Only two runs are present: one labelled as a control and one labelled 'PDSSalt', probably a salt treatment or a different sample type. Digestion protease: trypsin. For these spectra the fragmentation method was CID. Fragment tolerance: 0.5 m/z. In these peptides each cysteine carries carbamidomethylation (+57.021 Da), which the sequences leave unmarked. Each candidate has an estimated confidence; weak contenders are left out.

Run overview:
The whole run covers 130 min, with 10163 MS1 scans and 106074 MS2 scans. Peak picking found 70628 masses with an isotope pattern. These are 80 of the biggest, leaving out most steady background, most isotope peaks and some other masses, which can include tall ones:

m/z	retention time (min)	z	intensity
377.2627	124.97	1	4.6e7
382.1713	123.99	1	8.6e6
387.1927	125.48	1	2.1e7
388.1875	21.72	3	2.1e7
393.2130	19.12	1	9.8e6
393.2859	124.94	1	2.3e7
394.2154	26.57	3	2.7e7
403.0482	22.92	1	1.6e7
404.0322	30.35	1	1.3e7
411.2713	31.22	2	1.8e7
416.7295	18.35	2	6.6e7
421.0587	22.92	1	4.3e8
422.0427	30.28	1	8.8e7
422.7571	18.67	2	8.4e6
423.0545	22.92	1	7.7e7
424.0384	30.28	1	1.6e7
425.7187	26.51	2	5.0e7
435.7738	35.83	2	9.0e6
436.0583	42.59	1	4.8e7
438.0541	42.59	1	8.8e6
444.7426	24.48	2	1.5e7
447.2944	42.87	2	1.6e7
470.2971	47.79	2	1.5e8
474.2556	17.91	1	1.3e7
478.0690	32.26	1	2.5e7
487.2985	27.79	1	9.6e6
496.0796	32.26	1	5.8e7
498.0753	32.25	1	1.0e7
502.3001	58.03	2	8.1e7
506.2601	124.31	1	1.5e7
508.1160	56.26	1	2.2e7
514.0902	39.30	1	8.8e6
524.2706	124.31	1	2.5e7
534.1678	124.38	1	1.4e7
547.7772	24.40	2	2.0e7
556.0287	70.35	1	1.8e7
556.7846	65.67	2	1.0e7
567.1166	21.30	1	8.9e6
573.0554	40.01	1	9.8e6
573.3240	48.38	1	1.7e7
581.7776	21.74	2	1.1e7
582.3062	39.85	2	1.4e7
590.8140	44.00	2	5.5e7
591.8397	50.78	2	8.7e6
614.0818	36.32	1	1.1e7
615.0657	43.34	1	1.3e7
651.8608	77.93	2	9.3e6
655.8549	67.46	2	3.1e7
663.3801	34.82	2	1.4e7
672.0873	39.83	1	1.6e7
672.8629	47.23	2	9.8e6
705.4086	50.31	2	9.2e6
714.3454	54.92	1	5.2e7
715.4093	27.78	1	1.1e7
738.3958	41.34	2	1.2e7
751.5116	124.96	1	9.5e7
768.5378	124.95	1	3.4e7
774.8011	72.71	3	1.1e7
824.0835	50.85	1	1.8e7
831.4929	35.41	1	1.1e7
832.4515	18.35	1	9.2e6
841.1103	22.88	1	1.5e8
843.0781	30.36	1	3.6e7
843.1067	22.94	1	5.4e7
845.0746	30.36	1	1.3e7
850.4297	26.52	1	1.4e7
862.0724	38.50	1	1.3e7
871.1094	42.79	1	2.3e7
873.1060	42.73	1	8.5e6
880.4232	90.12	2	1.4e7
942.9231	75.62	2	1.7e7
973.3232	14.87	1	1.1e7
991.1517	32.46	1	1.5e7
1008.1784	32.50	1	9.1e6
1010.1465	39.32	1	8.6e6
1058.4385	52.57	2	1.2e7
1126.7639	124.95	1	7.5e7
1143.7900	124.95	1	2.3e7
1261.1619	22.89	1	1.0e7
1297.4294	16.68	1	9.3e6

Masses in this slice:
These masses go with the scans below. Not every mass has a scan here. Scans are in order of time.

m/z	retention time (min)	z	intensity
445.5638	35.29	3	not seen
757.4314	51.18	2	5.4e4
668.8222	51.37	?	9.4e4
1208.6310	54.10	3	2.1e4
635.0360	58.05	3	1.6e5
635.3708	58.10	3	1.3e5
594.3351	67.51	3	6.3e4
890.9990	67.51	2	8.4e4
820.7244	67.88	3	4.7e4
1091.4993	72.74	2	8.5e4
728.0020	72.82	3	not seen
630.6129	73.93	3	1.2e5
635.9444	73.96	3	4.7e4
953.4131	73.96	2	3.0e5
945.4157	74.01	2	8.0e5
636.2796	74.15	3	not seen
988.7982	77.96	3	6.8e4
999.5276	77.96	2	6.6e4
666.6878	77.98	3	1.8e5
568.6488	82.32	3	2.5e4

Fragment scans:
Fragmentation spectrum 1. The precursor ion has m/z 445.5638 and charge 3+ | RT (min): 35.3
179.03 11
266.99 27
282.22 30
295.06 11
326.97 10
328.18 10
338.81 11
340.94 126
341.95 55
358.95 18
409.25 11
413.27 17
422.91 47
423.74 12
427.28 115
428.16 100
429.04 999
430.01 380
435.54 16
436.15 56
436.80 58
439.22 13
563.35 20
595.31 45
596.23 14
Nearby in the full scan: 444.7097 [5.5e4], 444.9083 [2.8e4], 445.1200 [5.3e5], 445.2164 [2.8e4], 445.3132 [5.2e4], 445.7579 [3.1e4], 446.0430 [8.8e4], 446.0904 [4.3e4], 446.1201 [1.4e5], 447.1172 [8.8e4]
What each peak is: nothing assigned
Putative peptide: no peptide assigned

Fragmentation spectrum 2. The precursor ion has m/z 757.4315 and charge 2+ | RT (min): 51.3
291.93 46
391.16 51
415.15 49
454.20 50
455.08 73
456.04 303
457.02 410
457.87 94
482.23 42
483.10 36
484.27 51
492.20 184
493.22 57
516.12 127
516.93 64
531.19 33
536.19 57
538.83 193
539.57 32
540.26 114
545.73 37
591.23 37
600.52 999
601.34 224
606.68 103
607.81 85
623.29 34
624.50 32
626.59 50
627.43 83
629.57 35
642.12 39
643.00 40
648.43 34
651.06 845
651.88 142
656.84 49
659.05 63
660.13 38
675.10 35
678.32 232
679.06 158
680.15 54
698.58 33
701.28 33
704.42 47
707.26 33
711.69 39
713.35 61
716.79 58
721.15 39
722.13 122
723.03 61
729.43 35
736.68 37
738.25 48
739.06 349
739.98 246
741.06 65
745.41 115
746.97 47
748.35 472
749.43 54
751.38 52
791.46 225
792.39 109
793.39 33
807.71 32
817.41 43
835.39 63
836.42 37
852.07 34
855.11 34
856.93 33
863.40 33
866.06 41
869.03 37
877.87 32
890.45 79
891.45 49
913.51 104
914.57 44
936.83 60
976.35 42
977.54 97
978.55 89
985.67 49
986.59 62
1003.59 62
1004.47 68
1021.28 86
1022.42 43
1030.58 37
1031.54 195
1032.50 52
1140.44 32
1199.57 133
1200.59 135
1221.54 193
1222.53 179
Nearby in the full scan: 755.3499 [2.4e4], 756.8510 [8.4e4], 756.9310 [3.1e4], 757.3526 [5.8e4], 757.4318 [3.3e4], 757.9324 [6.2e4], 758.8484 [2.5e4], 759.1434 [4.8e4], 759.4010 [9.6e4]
What each peak is: y12++ at 600.52 | y13++ at 651.06 | precursor-H2O++ at 748.35 | y10 at 1031.54 | b13-H2O at 1221.54 | b13-H2O isotope at 1222.53 | y12 at 1199.57 | y10 isotope at 1032.50 | b5 at 482.23 | y6 at 648.43 | y8 at 863.40
Putative peptide: IVTPAPASQGFAVVR with an M+1 precursor
Match confidence: 90%

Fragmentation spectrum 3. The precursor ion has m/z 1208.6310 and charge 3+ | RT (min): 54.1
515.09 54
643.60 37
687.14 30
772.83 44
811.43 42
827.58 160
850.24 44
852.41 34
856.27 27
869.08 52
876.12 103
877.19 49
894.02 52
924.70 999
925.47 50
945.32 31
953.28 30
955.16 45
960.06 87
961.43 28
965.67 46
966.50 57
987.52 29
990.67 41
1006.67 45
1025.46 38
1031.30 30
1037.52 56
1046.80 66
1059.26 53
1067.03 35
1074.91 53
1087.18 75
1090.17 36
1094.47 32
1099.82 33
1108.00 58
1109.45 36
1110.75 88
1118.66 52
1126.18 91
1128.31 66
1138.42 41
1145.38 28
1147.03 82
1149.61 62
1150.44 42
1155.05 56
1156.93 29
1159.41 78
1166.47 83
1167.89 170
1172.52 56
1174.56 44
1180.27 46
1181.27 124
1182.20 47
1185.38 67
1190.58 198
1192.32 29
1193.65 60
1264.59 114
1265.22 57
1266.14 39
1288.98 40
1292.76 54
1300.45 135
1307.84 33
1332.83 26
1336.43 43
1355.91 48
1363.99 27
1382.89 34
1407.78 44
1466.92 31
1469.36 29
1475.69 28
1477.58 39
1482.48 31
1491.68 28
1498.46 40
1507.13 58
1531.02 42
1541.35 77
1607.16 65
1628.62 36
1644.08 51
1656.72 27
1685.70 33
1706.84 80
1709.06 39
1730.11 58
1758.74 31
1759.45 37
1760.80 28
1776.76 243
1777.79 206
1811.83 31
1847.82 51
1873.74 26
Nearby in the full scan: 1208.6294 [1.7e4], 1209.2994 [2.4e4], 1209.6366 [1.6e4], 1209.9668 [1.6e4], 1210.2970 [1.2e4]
What each peak is: y21++ at 924.70 | b19 at 1776.76 | b19 isotope at 1777.79 | y19++ at 827.58 | y30++ at 1300.45 | b13 or y29++ at 1264.59 | y20++ at 876.12 | y22++ at 960.06 | y9 at 811.43 | b10 at 1025.46 | y24++ at 1031.30 | b20 at 1873.74
Putative peptide: ALSSGQPQQQAPAPSDAAAPPPPPAAPVAAAPAPVAAGTK
Match confidence: 90%

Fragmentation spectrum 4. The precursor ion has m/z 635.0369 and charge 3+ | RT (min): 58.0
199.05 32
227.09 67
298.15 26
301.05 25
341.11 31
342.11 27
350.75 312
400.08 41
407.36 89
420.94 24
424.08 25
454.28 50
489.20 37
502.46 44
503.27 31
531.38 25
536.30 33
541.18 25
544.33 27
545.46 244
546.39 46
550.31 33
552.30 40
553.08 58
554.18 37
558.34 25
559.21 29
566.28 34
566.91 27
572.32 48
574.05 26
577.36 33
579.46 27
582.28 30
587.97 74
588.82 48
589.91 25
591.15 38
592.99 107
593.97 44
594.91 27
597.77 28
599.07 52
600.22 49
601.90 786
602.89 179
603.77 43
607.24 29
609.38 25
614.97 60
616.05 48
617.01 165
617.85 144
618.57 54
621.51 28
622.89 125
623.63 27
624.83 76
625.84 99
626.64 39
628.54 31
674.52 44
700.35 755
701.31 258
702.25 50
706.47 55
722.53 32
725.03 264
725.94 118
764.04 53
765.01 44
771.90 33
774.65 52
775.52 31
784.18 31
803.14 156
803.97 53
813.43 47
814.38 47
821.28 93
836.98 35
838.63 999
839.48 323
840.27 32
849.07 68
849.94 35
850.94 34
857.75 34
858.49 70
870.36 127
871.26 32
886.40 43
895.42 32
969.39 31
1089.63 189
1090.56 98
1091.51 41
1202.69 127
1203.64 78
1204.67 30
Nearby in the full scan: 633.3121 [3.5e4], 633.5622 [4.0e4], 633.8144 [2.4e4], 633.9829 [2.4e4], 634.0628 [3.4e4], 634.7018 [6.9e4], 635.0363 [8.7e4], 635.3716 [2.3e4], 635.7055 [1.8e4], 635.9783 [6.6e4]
What each peak is: y17++ at 838.63 | b13++ at 601.90 | y6 at 700.35 | y6++ at 350.75 | y14++ at 725.03 | y6 isotope at 701.31 | b12++ at 545.46 | b12 at 1089.63 | y16++ at 803.14 | b13 at 1202.69 | b13-H2O++ at 592.99 | b12 isotope at 1090.56 | b17++ at 821.28 | y7++ at 407.36 | b13 isotope at 1203.64 | b2 at 227.09 | b5 at 454.28 | y7 at 813.43 | y4 at 489.20 | b3 at 298.15
Putative peptide: LLAGVTIAHGGVIPNINSR with an M+1 precursor
Match confidence: 99%

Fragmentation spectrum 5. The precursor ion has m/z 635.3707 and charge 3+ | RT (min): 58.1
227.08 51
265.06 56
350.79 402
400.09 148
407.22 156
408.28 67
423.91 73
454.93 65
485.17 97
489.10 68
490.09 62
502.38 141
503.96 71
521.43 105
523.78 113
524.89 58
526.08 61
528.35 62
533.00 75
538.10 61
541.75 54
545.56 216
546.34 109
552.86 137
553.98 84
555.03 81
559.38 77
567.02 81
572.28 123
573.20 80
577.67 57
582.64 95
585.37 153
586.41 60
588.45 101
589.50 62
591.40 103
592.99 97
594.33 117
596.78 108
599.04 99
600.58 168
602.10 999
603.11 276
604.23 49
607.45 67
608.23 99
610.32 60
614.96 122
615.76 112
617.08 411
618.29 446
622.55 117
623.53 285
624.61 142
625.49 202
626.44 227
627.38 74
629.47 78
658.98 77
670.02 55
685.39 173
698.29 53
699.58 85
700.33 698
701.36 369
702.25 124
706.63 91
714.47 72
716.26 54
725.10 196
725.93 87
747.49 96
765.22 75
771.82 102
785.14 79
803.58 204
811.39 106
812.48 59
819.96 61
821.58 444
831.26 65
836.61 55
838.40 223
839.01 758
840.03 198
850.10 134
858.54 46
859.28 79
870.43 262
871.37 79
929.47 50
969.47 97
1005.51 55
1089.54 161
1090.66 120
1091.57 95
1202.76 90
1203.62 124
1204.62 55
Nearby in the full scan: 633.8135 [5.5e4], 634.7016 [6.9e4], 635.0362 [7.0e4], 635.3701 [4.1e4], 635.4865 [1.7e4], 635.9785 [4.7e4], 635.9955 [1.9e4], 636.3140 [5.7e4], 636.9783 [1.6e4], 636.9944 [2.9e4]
What each peak is: b13++ at 602.10 | y6 at 700.33 | y12++ at 618.29 | y6++ at 350.79 | y6 isotope at 701.36 | y17++ at 838.40 | b12++ at 545.56 | y14++ at 725.10 | b12 at 1089.54 | y7++ at 407.22 | b12 isotope at 1090.66 | b13-H2O++ at 592.99 | y9 at 969.47 | y9++ at 485.17 | y11++ at 582.64 | b13 at 1202.76 | y4 at 489.10 | b2 at 227.08
Putative peptide: LLAGVTIAHGGVIPNINSR with an M+2 precursor
Match confidence: 98%

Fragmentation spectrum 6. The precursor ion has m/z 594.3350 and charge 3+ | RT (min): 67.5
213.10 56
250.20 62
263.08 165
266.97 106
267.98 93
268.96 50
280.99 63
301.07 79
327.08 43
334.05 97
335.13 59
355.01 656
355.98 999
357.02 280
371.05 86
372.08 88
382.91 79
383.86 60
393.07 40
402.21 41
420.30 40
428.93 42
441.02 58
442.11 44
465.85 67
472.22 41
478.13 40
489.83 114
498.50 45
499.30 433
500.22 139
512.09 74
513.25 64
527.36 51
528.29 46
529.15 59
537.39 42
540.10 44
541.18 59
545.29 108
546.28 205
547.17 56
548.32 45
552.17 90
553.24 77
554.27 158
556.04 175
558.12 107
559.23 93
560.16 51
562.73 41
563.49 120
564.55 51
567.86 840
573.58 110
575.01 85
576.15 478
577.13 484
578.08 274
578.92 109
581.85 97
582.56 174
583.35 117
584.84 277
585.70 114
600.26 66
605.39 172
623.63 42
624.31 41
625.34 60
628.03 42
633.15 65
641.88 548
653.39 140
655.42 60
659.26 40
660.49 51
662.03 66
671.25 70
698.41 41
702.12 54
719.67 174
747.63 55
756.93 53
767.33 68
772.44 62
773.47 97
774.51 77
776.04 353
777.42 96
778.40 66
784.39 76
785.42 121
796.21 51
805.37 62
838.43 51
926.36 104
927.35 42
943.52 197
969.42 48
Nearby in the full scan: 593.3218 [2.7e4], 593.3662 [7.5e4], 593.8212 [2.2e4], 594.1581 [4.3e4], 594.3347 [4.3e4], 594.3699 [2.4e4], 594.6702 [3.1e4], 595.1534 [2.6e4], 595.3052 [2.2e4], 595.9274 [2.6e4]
What each peak is: b13++ at 641.88 | y5 at 499.30 | y10 at 943.52 | b12-H2O++ at 582.56 | b5 at 554.27 | b6 at 653.39 | y5 isotope at 500.22 | y8 at 785.42 | b10-H2O++ at 489.83 | y6 at 600.26 | b2 at 213.10 | y4 at 402.21 | y10++ at 472.22
Putative peptide: VLLDIVNASANATPGLGR
Match confidence: 99%

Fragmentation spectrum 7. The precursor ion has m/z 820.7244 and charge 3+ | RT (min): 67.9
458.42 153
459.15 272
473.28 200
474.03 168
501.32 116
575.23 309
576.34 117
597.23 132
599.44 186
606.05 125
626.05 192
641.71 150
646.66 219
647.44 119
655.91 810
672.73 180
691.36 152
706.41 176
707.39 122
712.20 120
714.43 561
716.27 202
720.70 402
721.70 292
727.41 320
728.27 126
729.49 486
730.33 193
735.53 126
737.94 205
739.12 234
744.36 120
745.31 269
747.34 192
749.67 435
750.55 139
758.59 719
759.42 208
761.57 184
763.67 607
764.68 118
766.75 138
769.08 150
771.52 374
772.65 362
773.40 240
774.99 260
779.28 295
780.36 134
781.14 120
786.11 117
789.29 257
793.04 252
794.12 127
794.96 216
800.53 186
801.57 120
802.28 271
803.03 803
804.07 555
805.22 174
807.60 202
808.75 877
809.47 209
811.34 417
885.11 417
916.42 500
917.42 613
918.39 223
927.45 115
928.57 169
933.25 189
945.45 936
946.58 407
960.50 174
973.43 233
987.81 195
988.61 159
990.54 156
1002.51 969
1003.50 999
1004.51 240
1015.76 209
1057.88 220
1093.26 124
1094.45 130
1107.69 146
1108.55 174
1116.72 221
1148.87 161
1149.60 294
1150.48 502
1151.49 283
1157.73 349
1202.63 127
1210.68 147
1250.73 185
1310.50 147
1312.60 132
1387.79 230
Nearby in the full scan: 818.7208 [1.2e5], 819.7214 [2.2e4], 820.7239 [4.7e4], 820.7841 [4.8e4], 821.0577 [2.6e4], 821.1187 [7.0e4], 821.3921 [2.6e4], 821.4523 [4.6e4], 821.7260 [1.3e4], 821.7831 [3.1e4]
What each peak is: y9 at 1003.50 | b12++ at 655.91 | y10 at 1150.48 | y8 at 916.42 | b13++ at 729.49 | b21++ at 1157.73 | y5 at 575.23 | y10 isotope at 1151.49 | y14++ at 774.99 | y9 isotope at 1004.51 | y18++ at 1015.76 | b12 at 1310.50 | b6-H2O or b11-H2O++ at 597.23 | y5 isotope at 576.34
Putative peptide: ETAEAICHEIGVFSPDEDISLK
Match confidence: 90%

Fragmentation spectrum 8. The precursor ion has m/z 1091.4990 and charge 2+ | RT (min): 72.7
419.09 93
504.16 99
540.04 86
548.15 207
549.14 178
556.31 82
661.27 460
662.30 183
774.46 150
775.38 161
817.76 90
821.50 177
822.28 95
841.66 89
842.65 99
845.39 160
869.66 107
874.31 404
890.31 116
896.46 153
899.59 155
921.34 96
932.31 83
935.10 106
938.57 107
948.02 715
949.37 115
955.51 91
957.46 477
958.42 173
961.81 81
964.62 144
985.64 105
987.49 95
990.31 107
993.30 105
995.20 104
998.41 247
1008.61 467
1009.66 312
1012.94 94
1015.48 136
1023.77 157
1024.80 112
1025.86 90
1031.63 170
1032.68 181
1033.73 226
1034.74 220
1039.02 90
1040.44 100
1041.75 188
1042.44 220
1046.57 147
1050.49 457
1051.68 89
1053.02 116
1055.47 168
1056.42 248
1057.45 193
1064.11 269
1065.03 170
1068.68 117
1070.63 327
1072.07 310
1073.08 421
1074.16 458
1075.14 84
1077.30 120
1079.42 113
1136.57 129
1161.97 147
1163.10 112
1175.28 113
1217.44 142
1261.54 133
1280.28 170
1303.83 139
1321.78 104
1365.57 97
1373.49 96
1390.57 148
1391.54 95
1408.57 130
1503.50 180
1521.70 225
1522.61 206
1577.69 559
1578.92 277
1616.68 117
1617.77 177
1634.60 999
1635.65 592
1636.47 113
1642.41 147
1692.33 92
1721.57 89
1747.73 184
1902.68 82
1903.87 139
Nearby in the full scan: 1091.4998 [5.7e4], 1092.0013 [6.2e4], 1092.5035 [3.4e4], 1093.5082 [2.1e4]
What each peak is: y14 at 1634.60 | y16++ at 948.02 | y14 isotope at 1635.65 | y13 at 1577.69 | y8 at 1008.61 | y5 at 661.27 | y15++ at 874.31 | y8 isotope at 1009.66 | y17++ at 998.41 | b14 at 1521.70 | y4 or b5 at 548.15 | b14 isotope at 1522.61 | y15 at 1747.73 | y5 isotope at 662.30 | b15-NH3 or y14-NH3 at 1617.77 | y7 at 845.39 | y6 at 774.46 | b13-H2O at 1390.57 | b10 at 1046.57 | b13 at 1408.57 | y9 at 1136.57 | b15-H2O or y14-H2O at 1616.68 | y11 at 1365.57 | y3 at 419.09 | b9 at 932.31
Putative peptide: DATFLGPDDNQYAILEEDR
Match confidence: 99%

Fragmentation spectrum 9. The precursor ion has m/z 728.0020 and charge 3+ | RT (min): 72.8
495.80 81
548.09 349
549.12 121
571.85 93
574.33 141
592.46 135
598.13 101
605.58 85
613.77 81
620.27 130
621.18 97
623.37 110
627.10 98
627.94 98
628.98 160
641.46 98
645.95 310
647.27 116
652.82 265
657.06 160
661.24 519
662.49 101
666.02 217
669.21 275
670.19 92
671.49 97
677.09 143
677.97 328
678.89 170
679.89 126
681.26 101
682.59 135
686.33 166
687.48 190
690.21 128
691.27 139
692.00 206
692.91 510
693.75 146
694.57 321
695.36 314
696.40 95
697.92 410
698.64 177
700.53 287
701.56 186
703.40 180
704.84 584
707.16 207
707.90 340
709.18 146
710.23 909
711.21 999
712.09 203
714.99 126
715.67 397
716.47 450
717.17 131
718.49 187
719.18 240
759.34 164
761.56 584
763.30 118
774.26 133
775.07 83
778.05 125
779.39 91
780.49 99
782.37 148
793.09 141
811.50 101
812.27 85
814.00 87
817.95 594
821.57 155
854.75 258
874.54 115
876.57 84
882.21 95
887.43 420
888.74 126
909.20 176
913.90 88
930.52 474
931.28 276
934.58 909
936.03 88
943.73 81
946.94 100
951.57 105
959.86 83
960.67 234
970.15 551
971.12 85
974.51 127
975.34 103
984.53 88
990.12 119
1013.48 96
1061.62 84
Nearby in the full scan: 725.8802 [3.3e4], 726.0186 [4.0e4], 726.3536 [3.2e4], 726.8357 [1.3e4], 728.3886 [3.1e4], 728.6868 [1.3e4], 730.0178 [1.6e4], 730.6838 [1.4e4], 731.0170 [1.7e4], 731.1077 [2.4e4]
Same neutral mass as scan 8, in a different charge state and at about the same time. Recurring here: that scan's y5, y6 and y15++.
What each peak is: y14++ or b15++ at 817.95 | b13++ at 704.84 | b14++ at 761.56 | y5 at 661.24 | y4 or b5 at 548.09 | b12++ at 669.21 | y6 at 774.26 | y15++ at 874.54 | b17++ at 946.94 | y6 isotope at 775.07
Putative peptide: DATFLGPDDNQYAILEEDR
Match confidence: 90%

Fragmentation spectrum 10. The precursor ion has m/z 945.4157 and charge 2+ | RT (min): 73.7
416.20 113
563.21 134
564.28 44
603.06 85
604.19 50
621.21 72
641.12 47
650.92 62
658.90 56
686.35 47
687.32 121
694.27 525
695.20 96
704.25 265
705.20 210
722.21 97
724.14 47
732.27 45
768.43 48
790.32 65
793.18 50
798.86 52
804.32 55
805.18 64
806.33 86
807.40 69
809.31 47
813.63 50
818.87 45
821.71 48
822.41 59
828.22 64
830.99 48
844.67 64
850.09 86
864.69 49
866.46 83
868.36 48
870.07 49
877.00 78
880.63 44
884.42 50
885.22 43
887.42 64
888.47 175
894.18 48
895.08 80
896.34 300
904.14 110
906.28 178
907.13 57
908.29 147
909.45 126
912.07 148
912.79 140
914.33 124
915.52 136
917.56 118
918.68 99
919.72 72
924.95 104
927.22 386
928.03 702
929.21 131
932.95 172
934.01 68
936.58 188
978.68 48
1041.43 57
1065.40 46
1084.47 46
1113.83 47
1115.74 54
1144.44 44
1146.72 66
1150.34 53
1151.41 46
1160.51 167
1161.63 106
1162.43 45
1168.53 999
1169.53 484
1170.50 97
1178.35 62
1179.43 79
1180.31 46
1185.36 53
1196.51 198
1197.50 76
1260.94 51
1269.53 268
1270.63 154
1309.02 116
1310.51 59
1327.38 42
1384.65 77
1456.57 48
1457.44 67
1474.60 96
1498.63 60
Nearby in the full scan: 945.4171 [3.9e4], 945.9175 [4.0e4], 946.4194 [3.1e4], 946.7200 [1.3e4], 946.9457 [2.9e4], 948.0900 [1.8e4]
What each peak is: y10 at 1168.53 | y6 at 694.27 | y10 isotope at 1169.53 | y11 at 1269.53 | b6-H2O at 704.25 | b10 at 1196.51 | precursor-H2O++ at 936.58 | y11 isotope at 1270.63 | y8 at 908.29 | y5 at 563.21 | y4 at 416.20 | b6 at 722.21 | b12 at 1474.60 | y6 isotope at 695.20 | b5-H2O at 603.06 | b10-NH3 at 1179.43 | y12 at 1384.65 | b10 isotope at 1197.50 | b5 at 621.21 | y7-NH3 at 790.32 | b10-H2O at 1178.35 | y13 at 1498.63 | b11-NH3 at 1310.51 | b12-H2O at 1456.57 | b9-H2O at 1065.40 | b10-NH3 isotope at 1180.31 | y5 isotope at 564.28
Putative peptide: EFDNDTPYTIMFGPDK
Match confidence: 99%

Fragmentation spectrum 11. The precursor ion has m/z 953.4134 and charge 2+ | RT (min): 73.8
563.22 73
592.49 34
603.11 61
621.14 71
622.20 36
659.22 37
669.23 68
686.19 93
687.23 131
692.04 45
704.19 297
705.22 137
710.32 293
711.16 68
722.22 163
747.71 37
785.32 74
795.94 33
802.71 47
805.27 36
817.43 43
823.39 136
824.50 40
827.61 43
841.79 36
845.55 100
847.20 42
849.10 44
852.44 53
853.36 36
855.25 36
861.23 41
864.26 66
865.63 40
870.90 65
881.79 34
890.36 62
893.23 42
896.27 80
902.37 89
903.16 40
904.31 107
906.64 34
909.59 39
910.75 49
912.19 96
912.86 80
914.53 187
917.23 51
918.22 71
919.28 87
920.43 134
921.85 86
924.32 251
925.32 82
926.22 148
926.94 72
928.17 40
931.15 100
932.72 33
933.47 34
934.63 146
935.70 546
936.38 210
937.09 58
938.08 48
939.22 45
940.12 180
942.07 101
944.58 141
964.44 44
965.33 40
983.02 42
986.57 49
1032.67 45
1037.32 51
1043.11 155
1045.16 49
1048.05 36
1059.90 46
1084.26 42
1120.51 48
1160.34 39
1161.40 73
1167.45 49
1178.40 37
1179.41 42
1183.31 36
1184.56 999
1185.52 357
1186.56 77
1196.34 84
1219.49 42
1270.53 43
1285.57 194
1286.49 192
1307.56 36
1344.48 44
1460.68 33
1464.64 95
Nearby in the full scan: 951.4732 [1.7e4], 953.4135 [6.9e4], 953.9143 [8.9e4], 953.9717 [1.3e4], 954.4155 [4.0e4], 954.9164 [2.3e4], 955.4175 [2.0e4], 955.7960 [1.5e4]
Against scan 10, the neutral mass is about 16.00 Da heavier. Shared peaks include that scan's b5, b6, b10 and y5. Moved by the same mass: scan 10's y6 to 710.32, y8 to 924.32, y10 to 1184.56, y11 to 1285.57.
What each peak is: y10 at 1184.56 | y10 isotope at 1185.52 | b6-H2O at 704.19 | y6 at 710.32 | y8 at 924.32 | y11 at 1285.57 | y11 isotope at 1286.49 | b6 at 722.22 | precursor-H2O++ at 944.58 | y7 at 823.39 | b10 at 1196.34 | y8 isotope at 925.32 | y5 at 563.22 | b5 at 621.14 | y6 isotope at 711.16 | b5-H2O at 603.11 | b8-H2O at 964.44 | b10-NH3 at 1179.41 | y7 isotope at 824.50 | b10-H2O at 1178.40 | b5 isotope at 622.20
Putative peptide: EFDNDTPYTIM(ox)FGPDK
Match confidence: 90%

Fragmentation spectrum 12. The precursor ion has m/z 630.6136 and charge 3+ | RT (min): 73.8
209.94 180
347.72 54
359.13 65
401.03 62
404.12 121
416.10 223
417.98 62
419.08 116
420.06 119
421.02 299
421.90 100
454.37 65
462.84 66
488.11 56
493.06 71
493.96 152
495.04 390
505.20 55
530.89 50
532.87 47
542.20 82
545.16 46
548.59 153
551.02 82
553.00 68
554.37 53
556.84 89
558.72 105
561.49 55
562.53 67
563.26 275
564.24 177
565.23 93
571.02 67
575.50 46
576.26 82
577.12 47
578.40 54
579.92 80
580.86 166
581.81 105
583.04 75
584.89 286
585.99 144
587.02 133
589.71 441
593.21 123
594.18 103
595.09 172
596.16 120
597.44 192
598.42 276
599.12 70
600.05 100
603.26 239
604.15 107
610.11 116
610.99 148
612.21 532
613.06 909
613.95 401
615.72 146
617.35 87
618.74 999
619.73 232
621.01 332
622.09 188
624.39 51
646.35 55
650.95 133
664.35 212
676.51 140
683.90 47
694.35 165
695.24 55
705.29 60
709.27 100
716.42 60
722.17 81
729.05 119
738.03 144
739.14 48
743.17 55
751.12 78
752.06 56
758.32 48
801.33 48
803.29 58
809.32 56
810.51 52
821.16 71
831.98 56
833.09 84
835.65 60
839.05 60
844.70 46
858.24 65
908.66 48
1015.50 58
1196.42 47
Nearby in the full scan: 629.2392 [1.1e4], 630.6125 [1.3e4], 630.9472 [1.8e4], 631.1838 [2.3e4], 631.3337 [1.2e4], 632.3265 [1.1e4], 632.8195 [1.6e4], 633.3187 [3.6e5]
The same neutral mass as scan 10, at another charge and at about the same time. The peaks in common include scan 10's b5, b6, b10, y4, y5 and y6.
What each peak is: b10-H2O++ at 589.71 | b5 at 621.01 | y10++ at 584.89 | y5 at 563.26 | y4 at 416.10 | b11++ at 664.35 | y6 at 694.35 | b12++ at 738.03 | a5 at 593.21 | y7++ at 404.12 | b9++ at 542.20 | b6 at 722.17 | y3 at 359.13 | b4-H2O at 488.11 | y6 isotope at 695.24 | b7-H2O at 801.33 | b10 at 1196.42 | y5-H2O at 545.16
Putative peptide: EFDNDTPYTIMFGPDK
Match confidence: 90%

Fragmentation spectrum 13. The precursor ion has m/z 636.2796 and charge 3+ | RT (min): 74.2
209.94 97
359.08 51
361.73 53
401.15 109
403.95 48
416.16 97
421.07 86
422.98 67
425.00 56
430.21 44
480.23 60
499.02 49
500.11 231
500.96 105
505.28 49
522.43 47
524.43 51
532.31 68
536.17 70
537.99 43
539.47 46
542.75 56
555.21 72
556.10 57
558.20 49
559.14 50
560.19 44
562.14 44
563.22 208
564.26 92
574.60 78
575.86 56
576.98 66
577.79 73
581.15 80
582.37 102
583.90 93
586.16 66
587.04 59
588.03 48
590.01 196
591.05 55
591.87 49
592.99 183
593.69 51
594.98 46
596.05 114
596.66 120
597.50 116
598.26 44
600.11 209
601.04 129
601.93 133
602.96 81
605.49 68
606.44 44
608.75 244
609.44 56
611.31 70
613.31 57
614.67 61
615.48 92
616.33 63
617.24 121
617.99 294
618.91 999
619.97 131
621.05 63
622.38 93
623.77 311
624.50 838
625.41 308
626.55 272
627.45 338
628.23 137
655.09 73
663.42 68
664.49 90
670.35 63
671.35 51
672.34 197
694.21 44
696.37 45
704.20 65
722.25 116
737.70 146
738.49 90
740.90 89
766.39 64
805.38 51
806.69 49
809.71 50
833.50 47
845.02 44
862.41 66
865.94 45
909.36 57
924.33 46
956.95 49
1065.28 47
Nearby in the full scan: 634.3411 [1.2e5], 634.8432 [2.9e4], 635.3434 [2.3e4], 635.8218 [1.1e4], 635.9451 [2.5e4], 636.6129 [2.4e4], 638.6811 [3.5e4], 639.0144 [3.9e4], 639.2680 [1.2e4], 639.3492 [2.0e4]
What each peak is: y5 at 563.22 | b11++ at 672.34 | b10-H2O++ at 590.01 | y10++ at 592.99 | b6 at 722.25 | y4 at 416.16 | y10-H2O++ at 583.90 | y5 isotope at 564.26 | y3 at 359.08 | y8 at 924.33
Putative peptide: EFDNDTPYTIM(ox)FGPDK with an M+1 precursor
Match confidence: 75%

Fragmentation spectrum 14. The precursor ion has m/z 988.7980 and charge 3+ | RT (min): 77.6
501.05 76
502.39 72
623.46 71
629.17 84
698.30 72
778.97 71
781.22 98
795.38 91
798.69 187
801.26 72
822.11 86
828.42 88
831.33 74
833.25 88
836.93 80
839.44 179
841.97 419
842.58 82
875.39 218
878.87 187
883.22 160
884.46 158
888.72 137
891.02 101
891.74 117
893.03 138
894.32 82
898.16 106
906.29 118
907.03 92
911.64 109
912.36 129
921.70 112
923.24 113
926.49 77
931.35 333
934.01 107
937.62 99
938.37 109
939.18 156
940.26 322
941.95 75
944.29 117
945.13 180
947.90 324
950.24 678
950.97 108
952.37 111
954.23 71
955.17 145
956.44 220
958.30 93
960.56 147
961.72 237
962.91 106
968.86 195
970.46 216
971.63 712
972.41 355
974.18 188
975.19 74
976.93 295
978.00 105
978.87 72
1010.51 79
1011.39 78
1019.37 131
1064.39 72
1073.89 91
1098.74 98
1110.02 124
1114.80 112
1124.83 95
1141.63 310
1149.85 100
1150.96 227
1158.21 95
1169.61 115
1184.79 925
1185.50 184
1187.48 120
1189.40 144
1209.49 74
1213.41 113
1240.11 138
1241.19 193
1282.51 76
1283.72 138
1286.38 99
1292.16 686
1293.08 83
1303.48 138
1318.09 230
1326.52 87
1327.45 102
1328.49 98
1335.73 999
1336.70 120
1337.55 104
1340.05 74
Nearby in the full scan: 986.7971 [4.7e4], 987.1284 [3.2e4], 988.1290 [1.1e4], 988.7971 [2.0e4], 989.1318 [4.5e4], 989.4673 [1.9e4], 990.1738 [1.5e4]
What each peak is: y23++ at 1335.73 | y20++ at 1184.79 | y22++ at 1292.16 | y14++ at 841.97 | y16++ at 955.17 | b10 at 1169.61 | y5 at 629.17 | y17-H2O++ at 1010.51 | b11 at 1282.51
Putative peptide: FFSSQSNEELISLDEYVESMKPEQK
Match confidence: 90%

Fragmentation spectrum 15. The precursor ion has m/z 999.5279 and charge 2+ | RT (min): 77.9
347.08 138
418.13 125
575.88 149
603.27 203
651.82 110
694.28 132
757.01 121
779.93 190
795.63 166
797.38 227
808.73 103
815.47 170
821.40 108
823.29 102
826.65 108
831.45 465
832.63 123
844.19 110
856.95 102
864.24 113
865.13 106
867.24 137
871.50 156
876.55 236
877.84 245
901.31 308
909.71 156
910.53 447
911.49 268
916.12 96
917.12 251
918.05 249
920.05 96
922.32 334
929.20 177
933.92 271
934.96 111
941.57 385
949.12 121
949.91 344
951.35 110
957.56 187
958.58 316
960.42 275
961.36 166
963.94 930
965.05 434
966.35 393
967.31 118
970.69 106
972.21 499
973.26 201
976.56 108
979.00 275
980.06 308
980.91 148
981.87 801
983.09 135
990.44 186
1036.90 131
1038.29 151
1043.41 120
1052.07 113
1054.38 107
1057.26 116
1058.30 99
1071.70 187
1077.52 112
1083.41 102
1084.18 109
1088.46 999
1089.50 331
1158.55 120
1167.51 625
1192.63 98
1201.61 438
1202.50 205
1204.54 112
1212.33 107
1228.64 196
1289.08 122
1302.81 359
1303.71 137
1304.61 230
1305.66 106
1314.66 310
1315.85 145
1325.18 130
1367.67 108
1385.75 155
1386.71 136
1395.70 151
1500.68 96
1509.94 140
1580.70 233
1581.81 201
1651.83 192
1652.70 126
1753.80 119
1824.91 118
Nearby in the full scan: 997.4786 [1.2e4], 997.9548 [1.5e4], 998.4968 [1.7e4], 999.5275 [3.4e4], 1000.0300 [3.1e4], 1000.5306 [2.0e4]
What each peak is: y10 at 1088.46 | b11 at 1167.51 | y8 at 831.45 | b9 at 910.53 | y11 at 1201.61 | y18++ at 949.91 | y10 isotope at 1089.50 | y12 at 1314.66 | y9 at 960.42 | b9 isotope at 911.49 | b15 at 1580.70 | b8 at 797.38 | y11 isotope at 1202.50 | y6 at 603.27 | b15 isotope at 1581.81 | b16 at 1651.83 | precursor-H2O++ at 990.44 | y9 isotope at 961.36 | y13 at 1385.75 | b13 at 1395.70 | y12 isotope at 1315.85 | y3 at 347.08 | y13 isotope at 1386.71 | b16 isotope at 1652.70 | y4 at 418.13 | y8 isotope at 832.63 | y13-H2O or a13 at 1367.67
Putative peptide: VVDGEIALLQEDLNAATAR
Match confidence: 99%

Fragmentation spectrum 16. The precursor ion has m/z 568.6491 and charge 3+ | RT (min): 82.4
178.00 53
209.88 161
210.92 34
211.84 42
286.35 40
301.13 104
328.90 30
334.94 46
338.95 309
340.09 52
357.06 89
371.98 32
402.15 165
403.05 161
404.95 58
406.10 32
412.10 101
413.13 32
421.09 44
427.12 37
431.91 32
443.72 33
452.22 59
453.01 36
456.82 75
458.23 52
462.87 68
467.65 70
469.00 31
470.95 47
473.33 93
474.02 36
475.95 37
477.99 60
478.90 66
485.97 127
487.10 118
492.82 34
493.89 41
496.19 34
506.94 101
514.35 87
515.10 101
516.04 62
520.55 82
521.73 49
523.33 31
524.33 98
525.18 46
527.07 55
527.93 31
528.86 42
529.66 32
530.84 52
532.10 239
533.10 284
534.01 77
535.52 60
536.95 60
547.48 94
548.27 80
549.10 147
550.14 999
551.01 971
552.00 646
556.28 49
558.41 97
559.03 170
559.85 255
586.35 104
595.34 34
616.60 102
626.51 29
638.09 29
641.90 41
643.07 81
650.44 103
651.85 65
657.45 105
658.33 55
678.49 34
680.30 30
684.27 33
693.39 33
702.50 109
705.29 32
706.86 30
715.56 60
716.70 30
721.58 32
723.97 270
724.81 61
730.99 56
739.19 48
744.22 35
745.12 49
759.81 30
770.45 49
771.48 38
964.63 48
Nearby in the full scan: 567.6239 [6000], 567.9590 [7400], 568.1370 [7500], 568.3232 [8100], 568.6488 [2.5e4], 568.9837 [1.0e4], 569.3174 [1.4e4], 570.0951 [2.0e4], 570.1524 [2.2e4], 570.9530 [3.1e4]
What each peak is: y12++ at 550.14 | y15++ at 723.97 | b12++ at 559.85 | y4 at 402.15 | b15++ at 702.50 | y7 at 657.45 | y3 at 301.13 | y6 at 586.35 | y14++ at 650.44 | b13++ at 616.60 | b11++ at 524.33 | y5 at 473.33 | b14-H2O++ at 643.07 | y7 isotope at 658.33
Putative peptide: GSIFSNIGSALALATGPK
Match confidence: 99%

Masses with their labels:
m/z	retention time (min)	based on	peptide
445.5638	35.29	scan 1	unknown
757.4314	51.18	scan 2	IVTPAPASQGFAVVR with an M+1 precursor
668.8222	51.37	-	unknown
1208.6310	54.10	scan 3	ALSSGQPQQQAPAPSDAAAPPPPPAAPVAAAPAPVAAGTK
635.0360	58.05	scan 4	LLAGVTIAHGGVIPNINSR with an M+1 precursor
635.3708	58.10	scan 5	LLAGVTIAHGGVIPNINSR with an M+2 precursor
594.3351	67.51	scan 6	VLLDIVNASANATPGLGR
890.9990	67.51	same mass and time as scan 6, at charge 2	VLLDIVNASANATPGLGR
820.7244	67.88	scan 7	ETAEAICHEIGVFSPDEDISLK
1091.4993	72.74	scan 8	DATFLGPDDNQYAILEEDR
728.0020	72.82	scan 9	DATFLGPDDNQYAILEEDR
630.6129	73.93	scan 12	EFDNDTPYTIMFGPDK
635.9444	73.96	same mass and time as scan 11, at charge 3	EFDNDTPYTIM(ox)FGPDK
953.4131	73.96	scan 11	EFDNDTPYTIM(ox)FGPDK
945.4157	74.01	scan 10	EFDNDTPYTIMFGPDK
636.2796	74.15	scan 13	EFDNDTPYTIM(ox)FGPDK with an M+1 precursor (uncertain)
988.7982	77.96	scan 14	FFSSQSNEELISLDEYVESMKPEQK
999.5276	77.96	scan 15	VVDGEIALLQEDLNAATAR
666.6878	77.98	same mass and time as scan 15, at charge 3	VVDGEIALLQEDLNAATAR
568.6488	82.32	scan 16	GSIFSNIGSALALATGPK